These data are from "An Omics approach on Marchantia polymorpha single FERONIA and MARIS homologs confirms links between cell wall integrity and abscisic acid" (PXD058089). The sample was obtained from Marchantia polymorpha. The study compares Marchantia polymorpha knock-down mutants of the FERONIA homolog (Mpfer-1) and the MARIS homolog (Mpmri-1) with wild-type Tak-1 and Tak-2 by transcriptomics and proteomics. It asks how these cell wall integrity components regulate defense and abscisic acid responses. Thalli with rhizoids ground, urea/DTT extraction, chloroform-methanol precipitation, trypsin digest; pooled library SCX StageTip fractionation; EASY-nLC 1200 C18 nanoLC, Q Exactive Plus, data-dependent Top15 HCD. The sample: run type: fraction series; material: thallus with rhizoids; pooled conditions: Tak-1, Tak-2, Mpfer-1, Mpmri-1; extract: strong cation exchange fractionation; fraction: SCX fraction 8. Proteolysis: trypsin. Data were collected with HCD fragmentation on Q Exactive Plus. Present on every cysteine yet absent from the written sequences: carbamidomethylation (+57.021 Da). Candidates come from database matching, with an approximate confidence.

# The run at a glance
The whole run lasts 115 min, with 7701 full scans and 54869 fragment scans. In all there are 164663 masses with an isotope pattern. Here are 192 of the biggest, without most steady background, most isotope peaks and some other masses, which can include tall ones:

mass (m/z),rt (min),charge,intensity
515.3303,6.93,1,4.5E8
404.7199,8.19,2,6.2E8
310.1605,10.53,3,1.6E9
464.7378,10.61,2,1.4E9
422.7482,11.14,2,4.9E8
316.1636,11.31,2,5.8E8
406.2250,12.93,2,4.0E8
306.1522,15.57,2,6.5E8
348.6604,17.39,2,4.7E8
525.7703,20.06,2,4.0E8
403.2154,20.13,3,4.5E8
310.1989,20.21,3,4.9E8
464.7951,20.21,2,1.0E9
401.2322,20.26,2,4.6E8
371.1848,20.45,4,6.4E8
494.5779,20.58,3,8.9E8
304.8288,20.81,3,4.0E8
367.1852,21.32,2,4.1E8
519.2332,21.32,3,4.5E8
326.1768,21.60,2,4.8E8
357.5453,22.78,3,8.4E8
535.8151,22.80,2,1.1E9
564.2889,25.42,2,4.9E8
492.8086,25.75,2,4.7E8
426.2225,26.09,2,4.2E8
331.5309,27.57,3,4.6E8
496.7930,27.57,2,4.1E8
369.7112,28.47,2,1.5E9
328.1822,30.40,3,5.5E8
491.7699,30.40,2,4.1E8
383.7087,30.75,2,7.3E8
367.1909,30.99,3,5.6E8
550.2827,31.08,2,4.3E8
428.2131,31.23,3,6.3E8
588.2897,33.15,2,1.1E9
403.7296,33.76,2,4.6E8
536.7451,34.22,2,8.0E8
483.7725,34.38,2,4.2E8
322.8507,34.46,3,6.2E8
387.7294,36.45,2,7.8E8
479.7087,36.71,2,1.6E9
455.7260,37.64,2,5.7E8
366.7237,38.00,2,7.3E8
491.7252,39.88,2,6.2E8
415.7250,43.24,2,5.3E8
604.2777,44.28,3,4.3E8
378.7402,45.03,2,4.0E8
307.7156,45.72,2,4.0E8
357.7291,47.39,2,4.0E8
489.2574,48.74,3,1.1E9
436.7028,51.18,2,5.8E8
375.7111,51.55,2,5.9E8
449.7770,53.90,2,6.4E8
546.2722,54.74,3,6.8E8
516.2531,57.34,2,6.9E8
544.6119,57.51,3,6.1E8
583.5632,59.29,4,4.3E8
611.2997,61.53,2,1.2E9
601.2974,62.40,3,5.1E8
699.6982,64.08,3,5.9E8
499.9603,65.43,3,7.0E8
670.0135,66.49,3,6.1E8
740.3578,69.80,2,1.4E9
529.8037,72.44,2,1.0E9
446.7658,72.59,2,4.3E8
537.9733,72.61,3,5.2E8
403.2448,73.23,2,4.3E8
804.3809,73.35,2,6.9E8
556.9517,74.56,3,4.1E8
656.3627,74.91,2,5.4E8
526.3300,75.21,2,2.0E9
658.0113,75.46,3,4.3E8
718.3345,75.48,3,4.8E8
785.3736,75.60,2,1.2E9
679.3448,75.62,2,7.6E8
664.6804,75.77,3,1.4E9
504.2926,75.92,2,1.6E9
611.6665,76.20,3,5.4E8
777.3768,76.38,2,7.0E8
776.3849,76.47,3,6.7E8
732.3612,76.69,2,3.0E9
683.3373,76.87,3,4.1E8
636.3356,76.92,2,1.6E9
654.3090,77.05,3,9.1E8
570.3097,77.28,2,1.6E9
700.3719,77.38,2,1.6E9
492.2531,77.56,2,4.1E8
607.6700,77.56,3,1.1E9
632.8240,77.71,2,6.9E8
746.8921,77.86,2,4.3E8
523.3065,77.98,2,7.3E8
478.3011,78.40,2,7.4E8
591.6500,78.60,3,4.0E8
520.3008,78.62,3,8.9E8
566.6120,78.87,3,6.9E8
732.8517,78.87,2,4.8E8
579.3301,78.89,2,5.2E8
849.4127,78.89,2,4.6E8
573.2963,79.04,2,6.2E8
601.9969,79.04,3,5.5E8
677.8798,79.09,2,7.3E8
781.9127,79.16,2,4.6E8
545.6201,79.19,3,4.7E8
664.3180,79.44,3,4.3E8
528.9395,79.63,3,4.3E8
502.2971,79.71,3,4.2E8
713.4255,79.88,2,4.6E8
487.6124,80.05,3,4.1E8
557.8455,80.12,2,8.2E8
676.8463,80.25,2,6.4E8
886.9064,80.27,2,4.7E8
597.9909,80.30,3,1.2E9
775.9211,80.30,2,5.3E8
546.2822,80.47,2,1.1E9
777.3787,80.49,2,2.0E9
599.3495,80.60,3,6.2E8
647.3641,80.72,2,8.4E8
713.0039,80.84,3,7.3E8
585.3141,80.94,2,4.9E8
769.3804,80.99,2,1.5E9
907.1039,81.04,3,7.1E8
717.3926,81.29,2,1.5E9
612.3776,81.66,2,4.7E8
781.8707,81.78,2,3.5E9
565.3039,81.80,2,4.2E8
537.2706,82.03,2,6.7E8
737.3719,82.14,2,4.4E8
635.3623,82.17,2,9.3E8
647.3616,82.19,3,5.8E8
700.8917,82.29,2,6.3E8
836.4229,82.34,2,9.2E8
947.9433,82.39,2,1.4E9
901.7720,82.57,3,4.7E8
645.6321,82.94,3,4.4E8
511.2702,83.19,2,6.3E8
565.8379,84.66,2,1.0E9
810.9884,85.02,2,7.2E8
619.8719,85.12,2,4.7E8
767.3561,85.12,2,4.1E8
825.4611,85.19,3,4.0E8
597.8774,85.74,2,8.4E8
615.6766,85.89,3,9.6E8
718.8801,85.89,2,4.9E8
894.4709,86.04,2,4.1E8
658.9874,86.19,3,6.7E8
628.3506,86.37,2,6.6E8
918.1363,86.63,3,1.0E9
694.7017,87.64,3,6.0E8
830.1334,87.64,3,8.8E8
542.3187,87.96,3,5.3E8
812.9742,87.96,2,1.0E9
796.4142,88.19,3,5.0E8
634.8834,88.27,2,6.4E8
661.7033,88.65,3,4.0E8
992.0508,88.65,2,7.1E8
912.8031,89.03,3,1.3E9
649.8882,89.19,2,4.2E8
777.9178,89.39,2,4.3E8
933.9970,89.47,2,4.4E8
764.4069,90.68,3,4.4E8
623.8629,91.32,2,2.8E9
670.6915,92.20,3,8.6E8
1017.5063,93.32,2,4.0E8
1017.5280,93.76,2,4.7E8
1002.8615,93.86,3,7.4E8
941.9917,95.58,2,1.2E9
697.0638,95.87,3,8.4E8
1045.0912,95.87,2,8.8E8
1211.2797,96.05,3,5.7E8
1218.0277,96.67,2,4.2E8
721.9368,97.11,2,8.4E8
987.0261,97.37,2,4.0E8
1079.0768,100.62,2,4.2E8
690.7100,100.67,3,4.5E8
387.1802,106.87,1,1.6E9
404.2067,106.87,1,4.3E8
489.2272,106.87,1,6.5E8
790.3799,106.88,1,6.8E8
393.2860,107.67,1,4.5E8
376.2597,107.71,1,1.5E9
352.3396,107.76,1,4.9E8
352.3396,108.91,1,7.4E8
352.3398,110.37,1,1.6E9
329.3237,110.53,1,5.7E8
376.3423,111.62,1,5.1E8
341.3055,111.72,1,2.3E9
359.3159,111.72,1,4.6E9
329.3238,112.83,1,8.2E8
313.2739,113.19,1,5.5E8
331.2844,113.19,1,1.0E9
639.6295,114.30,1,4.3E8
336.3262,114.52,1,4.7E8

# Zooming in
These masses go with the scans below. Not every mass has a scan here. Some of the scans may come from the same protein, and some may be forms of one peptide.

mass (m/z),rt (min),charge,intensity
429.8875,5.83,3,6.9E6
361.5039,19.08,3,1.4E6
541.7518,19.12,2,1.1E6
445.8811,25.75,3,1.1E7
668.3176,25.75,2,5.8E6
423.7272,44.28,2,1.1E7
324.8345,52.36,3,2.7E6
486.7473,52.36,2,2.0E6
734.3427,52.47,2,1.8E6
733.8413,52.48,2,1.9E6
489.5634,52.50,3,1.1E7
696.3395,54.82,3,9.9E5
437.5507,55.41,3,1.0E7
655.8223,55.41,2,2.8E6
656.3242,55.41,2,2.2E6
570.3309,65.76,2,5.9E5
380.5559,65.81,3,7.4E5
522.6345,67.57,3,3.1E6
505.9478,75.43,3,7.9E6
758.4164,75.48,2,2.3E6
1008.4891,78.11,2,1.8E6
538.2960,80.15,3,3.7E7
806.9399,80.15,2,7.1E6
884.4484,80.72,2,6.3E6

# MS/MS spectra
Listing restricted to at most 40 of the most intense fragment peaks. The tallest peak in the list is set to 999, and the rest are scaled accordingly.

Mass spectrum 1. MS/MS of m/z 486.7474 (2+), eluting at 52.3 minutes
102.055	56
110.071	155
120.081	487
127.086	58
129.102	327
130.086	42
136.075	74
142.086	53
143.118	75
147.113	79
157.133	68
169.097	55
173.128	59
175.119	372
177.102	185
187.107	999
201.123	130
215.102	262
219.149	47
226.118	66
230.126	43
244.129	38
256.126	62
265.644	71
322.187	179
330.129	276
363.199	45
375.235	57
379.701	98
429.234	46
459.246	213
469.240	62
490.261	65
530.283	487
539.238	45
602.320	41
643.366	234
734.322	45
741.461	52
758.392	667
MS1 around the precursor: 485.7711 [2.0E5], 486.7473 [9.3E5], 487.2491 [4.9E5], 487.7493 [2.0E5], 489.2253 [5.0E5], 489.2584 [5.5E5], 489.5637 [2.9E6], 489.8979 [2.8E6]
Top candidate: DVDIAHFR (prob. 99%)
Matched peaks:
187.11,a2
758.39,y6
120.08,immonium F
530.28,y4
175.12,y1
330.13,b3
215.10,b2
643.37,y5
459.25,y3
322.19,y2
110.07,immonium H
379.70,y6++
265.64,y4++
429.23,y7++

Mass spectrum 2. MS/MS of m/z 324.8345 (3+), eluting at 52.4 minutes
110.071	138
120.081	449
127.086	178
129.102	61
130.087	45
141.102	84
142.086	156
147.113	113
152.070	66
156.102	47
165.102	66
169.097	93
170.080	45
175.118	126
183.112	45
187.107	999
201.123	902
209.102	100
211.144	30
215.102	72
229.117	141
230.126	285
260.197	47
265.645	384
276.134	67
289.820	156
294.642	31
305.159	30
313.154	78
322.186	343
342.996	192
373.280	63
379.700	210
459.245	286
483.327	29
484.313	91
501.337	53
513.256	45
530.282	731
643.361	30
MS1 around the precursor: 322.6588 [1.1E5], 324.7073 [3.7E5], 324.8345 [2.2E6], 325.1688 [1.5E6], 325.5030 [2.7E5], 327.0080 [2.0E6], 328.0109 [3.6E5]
Same neutral mass as scan 1, in a different charge state and at about the same time. Recurring here: scan 1's b2, y1, y2, y3, y4, y4++, y5 and y6++.
Top candidate: DVDIAHFR (prob. 99%)
Matched peaks:
187.11,a2
201.12,int DI-CO
530.28,y4
120.08,immonium F
265.65,y4++
322.19,y2
459.25,y3
230.13,y3++
379.70,y6++
229.12,int DI
110.07,immonium H
175.12,y1
209.10,int AH
215.10,b2
513.26,y4-NH3
305.16,y2-NH3
643.36,y5

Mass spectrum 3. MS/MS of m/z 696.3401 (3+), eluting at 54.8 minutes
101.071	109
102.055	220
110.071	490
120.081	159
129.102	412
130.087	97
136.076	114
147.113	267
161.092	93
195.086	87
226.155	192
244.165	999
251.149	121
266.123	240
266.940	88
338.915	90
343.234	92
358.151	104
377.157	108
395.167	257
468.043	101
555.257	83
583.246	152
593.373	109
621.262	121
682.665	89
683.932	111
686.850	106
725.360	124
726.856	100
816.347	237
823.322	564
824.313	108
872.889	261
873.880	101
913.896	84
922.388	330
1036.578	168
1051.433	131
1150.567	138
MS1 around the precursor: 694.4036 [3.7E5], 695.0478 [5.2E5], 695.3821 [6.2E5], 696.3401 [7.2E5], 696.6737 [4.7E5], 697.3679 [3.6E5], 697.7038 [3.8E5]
Top candidate: HQEPESDVENSEIHLVPK (prob. 99%)
Matched peaks:
244.17,y2
823.32,b7
110.07,immonium H
129.10,y1-H2O
922.39,b8
147.11,y1
872.89,b15++
395.17,b3
266.12,b2
816.35,b14++
102.06,immonium E
226.16,y2-H2O
1036.58,y9
583.25,b10++
1051.43,b9
725.36,y13-NH3++
621.26,b5
251.15,int IH
101.07,immonium Q
593.37,y5
377.16,b3-H2O
130.09,y1-NH3
343.23,y3

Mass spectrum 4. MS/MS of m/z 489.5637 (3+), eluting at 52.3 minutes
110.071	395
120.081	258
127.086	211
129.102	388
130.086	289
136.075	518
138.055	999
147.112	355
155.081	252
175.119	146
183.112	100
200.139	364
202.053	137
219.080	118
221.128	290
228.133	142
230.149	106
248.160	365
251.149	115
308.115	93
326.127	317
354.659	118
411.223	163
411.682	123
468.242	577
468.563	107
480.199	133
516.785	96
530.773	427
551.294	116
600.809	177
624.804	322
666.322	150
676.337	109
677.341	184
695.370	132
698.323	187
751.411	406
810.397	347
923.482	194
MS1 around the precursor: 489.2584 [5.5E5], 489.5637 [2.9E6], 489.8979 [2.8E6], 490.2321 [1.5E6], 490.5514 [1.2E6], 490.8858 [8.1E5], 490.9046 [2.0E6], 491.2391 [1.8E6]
Top candidate: AM[Oxidation]GMHLDNLGYTK (prob. 99%)
Matched peaks:
468.24,y4
136.08,immonium Y
530.77,y9++
110.07,immonium H
129.10,y1-H2O
248.16,y2
200.14,int NL-CO
147.11,y1
810.40,y7
624.80,y11++
326.13,int GMH
130.09,y1-NH3
155.08,b2-CH4SO
923.48,y8
698.32,y12++
411.22,y3
666.32,y12-CH4SO++
228.13,int NL
480.20,b5-CH4SO
695.37,y6
219.08,b2
251.15,int HL
230.15,y2-H2O

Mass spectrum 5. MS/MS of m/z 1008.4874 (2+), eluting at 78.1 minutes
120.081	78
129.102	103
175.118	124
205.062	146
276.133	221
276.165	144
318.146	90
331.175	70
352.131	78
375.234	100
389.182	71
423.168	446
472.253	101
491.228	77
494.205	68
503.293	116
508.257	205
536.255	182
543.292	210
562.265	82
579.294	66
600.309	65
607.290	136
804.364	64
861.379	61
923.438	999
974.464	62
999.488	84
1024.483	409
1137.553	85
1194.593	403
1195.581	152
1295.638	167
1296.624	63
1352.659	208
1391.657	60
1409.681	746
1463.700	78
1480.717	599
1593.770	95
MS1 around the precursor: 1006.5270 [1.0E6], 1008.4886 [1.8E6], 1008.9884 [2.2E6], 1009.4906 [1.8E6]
Top candidate: AFGM[Oxidation]IAGGTGLTPCYQVTR (prob. 99%)
Matched peaks:
923.44,y7
1409.68,y13
1480.72,y14
423.17,b4
1024.48,y8
1194.59,y10
276.13,b3
543.29,b6-CH4SO
1352.66,y12
508.26,a5
536.26,b5
1295.64,y11
205.06,int GM[Oxidation]
276.17,y2
607.29,b6
175.12,y1
503.29,y4
472.25,b5-CH4SO
375.23,y3
318.15,int GM[Oxidation]I
999.49,p-H2O++
1463.70,y14-NH3
352.13,int FGM[Oxidation]
120.08,immonium F
389.18,int GM[Oxidation]IA
579.29,a6
600.31,b7-CH4SO
804.36,b9-H2O

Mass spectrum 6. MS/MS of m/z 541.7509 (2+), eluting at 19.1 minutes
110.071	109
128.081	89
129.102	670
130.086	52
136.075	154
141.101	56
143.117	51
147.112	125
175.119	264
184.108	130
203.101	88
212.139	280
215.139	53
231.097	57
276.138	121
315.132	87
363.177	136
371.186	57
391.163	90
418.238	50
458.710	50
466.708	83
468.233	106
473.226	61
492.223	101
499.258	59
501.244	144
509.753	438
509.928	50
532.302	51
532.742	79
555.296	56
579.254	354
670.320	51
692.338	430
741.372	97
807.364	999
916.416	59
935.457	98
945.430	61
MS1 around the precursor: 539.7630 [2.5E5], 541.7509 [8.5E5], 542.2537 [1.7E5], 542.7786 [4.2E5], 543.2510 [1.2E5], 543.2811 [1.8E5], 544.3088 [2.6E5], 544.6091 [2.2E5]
Top candidate: M[Oxidation]KDLSEGMR (prob. 99%)
Matched peaks:
807.36,y7
509.75,p-CH4SO++
692.34,y6
579.25,y5
212.14,b2-CH4SO
175.12,y1
363.18,y3
276.14,b2
468.23,y8++
492.22,y4
935.46,y8
391.16,b3
532.74,p-H2O++

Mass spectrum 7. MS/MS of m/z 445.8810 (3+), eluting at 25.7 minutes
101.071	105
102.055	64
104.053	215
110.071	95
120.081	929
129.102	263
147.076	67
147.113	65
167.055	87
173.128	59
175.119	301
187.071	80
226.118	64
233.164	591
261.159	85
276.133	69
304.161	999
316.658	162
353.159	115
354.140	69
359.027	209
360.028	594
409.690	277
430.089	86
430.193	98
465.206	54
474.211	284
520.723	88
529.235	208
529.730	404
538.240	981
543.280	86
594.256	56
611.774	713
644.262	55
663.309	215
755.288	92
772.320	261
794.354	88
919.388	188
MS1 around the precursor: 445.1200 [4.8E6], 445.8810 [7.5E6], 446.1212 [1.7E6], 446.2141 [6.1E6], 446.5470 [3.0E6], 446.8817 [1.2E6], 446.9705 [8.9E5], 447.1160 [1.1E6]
Top candidate: LFQEGEGRDER (prob. 99%)
Matched peaks:
304.16,y2
538.24,y9++
120.08,immonium F
611.77,y10++
233.16,a2
529.73,y9-NH3++
175.12,y1
474.21,y8++
409.69,y7++
529.24,y9-H2O++
316.66,y5++
101.07,immonium Q
261.16,b2
187.07,int EG
276.13,int FQ
102.06,immonium E
465.21,y8-H2O++

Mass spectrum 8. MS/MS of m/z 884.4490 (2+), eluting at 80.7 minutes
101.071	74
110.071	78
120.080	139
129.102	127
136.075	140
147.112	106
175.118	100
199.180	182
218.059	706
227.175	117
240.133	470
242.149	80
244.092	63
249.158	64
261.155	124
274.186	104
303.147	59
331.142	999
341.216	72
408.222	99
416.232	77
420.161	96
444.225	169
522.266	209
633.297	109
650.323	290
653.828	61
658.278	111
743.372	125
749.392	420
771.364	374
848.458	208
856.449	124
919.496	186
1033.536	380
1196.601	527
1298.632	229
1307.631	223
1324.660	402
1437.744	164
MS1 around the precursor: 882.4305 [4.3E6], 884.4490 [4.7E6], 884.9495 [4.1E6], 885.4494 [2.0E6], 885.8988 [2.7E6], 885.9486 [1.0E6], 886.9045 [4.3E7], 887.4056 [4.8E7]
Top candidate: GCLIQYNAVVQNFNK (prob. 99%)
Matched peaks:
331.14,b3
218.06,b2
1196.60,y10
749.39,y6
1324.66,y11
1033.54,y9
650.32,y5
1307.63,y11-NH3
522.27,y4
848.46,y7
919.50,y8
199.18,int LI-CO
444.23,b4
1437.74,y12
136.08,immonium Y
120.08,immonium F
129.10,y1-H2O
261.16,y2
227.18,int LI
633.30,y5-NH3
147.11,y1
408.22,y3
242.15,int IQ
416.23,a4
101.07,immonium Q
303.15,a3

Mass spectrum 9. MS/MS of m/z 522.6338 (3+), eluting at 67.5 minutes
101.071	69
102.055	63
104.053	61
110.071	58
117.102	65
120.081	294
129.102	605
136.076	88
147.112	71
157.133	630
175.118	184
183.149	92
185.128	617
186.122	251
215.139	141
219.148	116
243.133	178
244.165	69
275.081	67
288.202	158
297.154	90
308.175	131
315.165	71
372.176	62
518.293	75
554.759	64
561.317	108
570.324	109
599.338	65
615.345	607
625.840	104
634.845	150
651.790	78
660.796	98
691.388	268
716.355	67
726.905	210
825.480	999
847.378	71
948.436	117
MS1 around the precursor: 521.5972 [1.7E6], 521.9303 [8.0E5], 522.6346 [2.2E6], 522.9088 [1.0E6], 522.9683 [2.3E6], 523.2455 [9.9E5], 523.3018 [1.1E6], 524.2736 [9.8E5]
Top candidate: LALEEGKPIPTELR (prob. 99%)
Matched peaks:
825.48,y7
157.13,a2
185.13,b2
615.35,y5
691.39,y12++
186.12,int GK
726.91,y13++
175.12,y1
243.13,int LE
288.20,y2
634.85,y11++
215.14,int LE-CO
308.18,y5++
570.32,y10++
561.32,y10-H2O++
625.84,y11-H2O++
297.15,int EGK-H2O
518.29,y4
315.17,int EGK
102.06,immonium E
372.18,int LEE

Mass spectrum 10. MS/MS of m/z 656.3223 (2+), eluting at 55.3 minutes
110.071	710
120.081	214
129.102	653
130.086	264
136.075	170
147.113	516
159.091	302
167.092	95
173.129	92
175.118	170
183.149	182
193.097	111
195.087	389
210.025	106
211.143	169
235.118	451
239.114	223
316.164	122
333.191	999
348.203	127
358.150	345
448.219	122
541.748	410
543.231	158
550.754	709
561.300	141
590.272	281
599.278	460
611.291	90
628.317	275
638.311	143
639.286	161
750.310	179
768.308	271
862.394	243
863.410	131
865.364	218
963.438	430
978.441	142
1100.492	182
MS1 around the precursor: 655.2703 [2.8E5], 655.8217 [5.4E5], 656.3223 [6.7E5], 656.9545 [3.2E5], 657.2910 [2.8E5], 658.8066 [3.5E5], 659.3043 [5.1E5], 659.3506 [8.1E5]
Top candidate: IPHTADDLDWK selected as M+1 (prob. 99%)
Matched peaks:
333.19,y2
110.07,immonium H
550.75,y9++
129.10,y1-H2O
147.11,y1
599.28,y10++
235.12,int PH
963.44,y8
541.75,y9-H2O++
159.09,immonium W
590.27,y10-H2O++
130.09,y1-NH3
862.39,y7
239.11,int HT
1100.49,y9
183.15,a2
211.14,b2
978.44,b9
561.30,y4
348.20,b3
316.16,y2-NH3
448.22,y3

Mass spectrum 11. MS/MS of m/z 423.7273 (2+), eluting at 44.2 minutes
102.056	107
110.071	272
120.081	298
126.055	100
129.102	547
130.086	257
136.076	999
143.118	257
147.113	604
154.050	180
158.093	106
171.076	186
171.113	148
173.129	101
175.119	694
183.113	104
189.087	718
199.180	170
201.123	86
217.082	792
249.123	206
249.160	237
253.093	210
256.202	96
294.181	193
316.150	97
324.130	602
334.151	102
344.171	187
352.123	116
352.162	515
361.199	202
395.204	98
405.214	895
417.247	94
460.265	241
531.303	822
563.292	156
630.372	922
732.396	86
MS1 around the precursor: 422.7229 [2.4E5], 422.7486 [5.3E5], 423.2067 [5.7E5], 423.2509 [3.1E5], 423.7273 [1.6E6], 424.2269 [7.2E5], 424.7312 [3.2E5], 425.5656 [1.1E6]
Top candidate: SEVAVWR (prob. 99%)
Matched peaks:
630.37,y5
531.30,y4
217.08,b2
189.09,a2
175.12,y1
460.27,y3
361.20,y2
344.17,y2-NH3
102.06,immonium E
158.09,y1-NH3
316.15,b3

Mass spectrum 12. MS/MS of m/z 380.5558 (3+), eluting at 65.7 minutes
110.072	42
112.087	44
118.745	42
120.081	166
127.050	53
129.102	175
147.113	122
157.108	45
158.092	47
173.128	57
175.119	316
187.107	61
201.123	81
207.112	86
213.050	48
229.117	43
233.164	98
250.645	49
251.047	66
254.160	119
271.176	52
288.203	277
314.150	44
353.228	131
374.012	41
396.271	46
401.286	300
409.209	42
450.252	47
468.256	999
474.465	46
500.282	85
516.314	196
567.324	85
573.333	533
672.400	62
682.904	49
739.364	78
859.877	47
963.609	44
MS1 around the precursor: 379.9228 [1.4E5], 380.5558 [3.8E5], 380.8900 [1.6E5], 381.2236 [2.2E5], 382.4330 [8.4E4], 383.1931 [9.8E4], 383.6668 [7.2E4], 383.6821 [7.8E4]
Top candidate: RPVDVGDLLR (prob. 99%)
Matched peaks:
468.26,b4
573.33,y5
175.12,y1
401.29,y3
288.20,y2
516.31,y4
353.23,b3
254.16,b2
567.32,b5
201.12,int DL-CO
739.36,b7
672.40,y6
271.18,y2-NH3
158.09,y1-NH3
157.11,y1-H2O
112.09,immonium R-NH3
229.12,int DL

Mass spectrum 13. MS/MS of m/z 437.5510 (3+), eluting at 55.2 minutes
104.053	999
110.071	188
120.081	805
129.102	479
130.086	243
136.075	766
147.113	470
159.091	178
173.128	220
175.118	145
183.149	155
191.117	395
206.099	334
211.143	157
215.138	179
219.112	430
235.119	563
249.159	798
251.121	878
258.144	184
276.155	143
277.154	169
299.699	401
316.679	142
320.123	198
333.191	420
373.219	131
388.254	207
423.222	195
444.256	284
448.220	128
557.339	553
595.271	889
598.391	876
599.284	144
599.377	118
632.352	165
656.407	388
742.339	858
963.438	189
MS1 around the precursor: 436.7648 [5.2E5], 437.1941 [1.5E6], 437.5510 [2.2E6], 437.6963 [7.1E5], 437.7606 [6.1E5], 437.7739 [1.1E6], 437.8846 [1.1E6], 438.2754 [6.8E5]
Top candidate: IPHTADDLDWK (prob. 90%)
Matched peaks:
129.10,y1-H2O
147.11,y1
333.19,y2
130.09,y1-NH3
963.44,y8
110.07,immonium H
159.09,immonium W
211.14,b2
183.15,a2
599.28,y10++
448.22,y3

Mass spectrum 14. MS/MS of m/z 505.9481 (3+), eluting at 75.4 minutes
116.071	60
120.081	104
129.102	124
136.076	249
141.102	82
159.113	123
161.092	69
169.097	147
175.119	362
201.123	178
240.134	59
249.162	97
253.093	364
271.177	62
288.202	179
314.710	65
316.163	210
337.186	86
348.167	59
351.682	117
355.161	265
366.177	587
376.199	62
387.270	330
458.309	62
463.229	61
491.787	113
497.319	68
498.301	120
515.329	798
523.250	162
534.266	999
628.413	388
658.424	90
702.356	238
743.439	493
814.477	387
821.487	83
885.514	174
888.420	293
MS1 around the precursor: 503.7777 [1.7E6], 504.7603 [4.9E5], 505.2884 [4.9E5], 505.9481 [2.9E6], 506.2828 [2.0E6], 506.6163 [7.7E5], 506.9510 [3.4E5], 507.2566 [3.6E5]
Top candidate: DHLPAPAADIQVLR (prob. 99%)
Matched peaks:
534.27,b5
515.33,y4
366.18,b3
743.44,y6
628.41,y5
814.48,y7
253.09,b2
175.12,y1
387.27,y3
888.42,b9
355.16,int PAAD
702.36,b7
316.16,b6++
288.20,y2
885.51,y8
523.25,int PAPAAD
169.10,int PA
498.30,y4-NH3
351.68,b7++
491.79,y9++
337.19,int PAPA
141.10,int PA-CO
497.32,y4-H2O
314.71,y5++
271.18,y2-NH3
463.23,b4
348.17,b3-H2O
240.13,int APA

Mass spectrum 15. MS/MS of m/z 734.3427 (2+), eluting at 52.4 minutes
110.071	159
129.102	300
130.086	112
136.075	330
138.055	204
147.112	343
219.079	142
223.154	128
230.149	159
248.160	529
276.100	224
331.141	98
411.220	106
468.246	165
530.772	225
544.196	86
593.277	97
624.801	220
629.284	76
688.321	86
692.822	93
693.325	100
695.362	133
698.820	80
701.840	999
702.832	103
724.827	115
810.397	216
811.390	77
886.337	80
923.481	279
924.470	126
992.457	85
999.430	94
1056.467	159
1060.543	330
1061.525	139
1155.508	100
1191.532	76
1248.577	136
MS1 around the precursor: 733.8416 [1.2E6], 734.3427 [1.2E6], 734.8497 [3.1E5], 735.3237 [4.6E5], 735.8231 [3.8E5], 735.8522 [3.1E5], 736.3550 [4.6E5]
Top candidate: AM[Oxidation]GMHLDNLGYTK selected as M+1 (prob. 99%)
Matched peaks:
701.84,p-CH4SO++
248.16,y2
147.11,y1
136.08,immonium Y
1060.54,y9
129.10,y1-H2O
923.48,y8
530.77,y9++
276.10,b3
624.80,y11++
810.40,y7
468.25,y4
230.15,y2-H2O
1056.47,b10
110.07,immonium H
219.08,b2
695.36,y6
724.83,p-H2O++
130.09,y1-NH3
411.22,y3
999.43,b9
544.20,b5
992.46,b10-CH4SO
886.34,b8

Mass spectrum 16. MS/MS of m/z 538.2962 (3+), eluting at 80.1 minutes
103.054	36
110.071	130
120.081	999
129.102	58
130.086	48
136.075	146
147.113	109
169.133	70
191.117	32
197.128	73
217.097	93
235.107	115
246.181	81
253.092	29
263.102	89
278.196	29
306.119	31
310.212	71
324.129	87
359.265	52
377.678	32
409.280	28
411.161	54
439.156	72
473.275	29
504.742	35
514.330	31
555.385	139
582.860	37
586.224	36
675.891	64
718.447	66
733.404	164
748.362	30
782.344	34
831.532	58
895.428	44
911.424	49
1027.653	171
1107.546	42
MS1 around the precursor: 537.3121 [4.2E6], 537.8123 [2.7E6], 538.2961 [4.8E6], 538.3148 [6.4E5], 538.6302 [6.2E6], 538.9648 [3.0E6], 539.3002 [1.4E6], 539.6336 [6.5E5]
Top candidate: FDADHPVIYPVLVK (prob. 99%)
Matched peaks:
120.08,immonium F
1027.65,y9
733.40,y13++
136.08,immonium Y
555.39,y5
110.07,immonium H
235.11,a2
147.11,y1
263.10,b2
324.13,int ADH
246.18,y2
197.13,int PV
439.16,int DADH
310.21,int PVI
169.13,int PV-CO
718.45,y6
675.89,y12++
831.53,y7
129.10,y1-H2O
359.27,y3
130.09,y1-NH3
895.43,b8
582.86,y10++
586.22,b5
782.34,b7
514.33,y9++
473.28,int PVIY
278.20,y5++
253.09,int DH
409.28,int PVLV

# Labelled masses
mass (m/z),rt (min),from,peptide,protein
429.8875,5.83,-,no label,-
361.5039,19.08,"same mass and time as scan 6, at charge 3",M[Oxidation]KDLSEGMR,HotDog ACOT-type domain-containing protein (A0A176WGX6)
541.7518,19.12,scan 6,M[Oxidation]KDLSEGMR,HotDog ACOT-type domain-containing protein (A0A176WGX6)
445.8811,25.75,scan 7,LFQEGEGRDER,HotDog ACOT-type domain-containing protein (A0A176WGX6)
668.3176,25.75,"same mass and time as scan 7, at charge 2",LFQEGEGRDER,HotDog ACOT-type domain-containing protein (A0A176WGX6)
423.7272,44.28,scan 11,SEVAVWR,Uncharacterized protein (A0A176VM65)
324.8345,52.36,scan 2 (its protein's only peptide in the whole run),DVDIAHFR,D-2-hydroxyglutarate dehydrogenase (A0AAF6AKZ4) (rests on one peptide)
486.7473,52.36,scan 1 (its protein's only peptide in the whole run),DVDIAHFR,D-2-hydroxyglutarate dehydrogenase (A0AAF6AKZ4) (rests on one peptide)
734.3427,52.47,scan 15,AM[Oxidation]GMHLDNLGYTK selected as M+1,NADH-cytochrome b5 reductase (A0A176WGT6)
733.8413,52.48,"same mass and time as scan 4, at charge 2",AM[Oxidation]GMHLDNLGYTK,NADH-cytochrome b5 reductase (A0A176WGT6)
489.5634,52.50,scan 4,AM[Oxidation]GMHLDNLGYTK,NADH-cytochrome b5 reductase (A0A176WGT6)
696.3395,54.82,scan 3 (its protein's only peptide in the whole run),HQEPESDVENSEIHLVPK,Uncharacterized protein (A0A176VJ60) (rests on one peptide)
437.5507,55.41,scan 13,IPHTADDLDWK,Uncharacterized protein (A0A176VM65)
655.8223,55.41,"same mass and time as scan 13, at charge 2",IPHTADDLDWK,Uncharacterized protein (A0A176VM65)
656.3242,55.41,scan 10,IPHTADDLDWK selected as M+1,Uncharacterized protein (A0A176VM65)
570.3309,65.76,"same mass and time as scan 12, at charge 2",RPVDVGDLLR,HotDog ACOT-type domain-containing protein (A0A176WGX6)
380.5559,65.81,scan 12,RPVDVGDLLR,HotDog ACOT-type domain-containing protein (A0A176WGX6)
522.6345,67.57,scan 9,LALEEGKPIPTELR,Brix domain-containing protein (A0A176VZY9)
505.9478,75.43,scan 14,DHLPAPAADIQVLR,NADH-cytochrome b5 reductase (A0A176WGT6)
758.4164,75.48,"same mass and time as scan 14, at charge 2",DHLPAPAADIQVLR,NADH-cytochrome b5 reductase (A0A176WGT6)
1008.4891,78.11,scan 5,AFGM[Oxidation]IAGGTGLTPCYQVTR,NADH-cytochrome b5 reductase (A0A176WGT6)
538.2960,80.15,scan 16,FDADHPVIYPVLVK,HotDog ACOT-type domain-containing protein (A0A176WGX6)
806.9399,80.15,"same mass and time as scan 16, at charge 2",FDADHPVIYPVLVK,HotDog ACOT-type domain-containing protein (A0A176WGX6)
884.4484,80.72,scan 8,GCLIQYNAVVQNFNK,Uncharacterized protein (A0A176VM65)

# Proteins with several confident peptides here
- Scans 4, 5, 14 and 15: 3 peptides of NADH-cytochrome b5 reductase (AXG93_3017s1070, A0A176WGT6). These scans cover residues 229-247, 315-328 and 337-349 of its 355 residues.
- Scans 6, 7, 12 and 16: 4 peptides of HotDog ACOT-type domain-containing protein (AXG93_2294s1070, A0A176WGX6). These scans cover residues 310-320, 325-333, 427-436 and 512-525 of its 533 residues.
- Scans 8, 10, 11 and 13: 3 peptides of Uncharacterized protein (AXG93_2116s1280, A0A176VM65). These scans cover residues 325-350 and 354-360 of its 478 residues.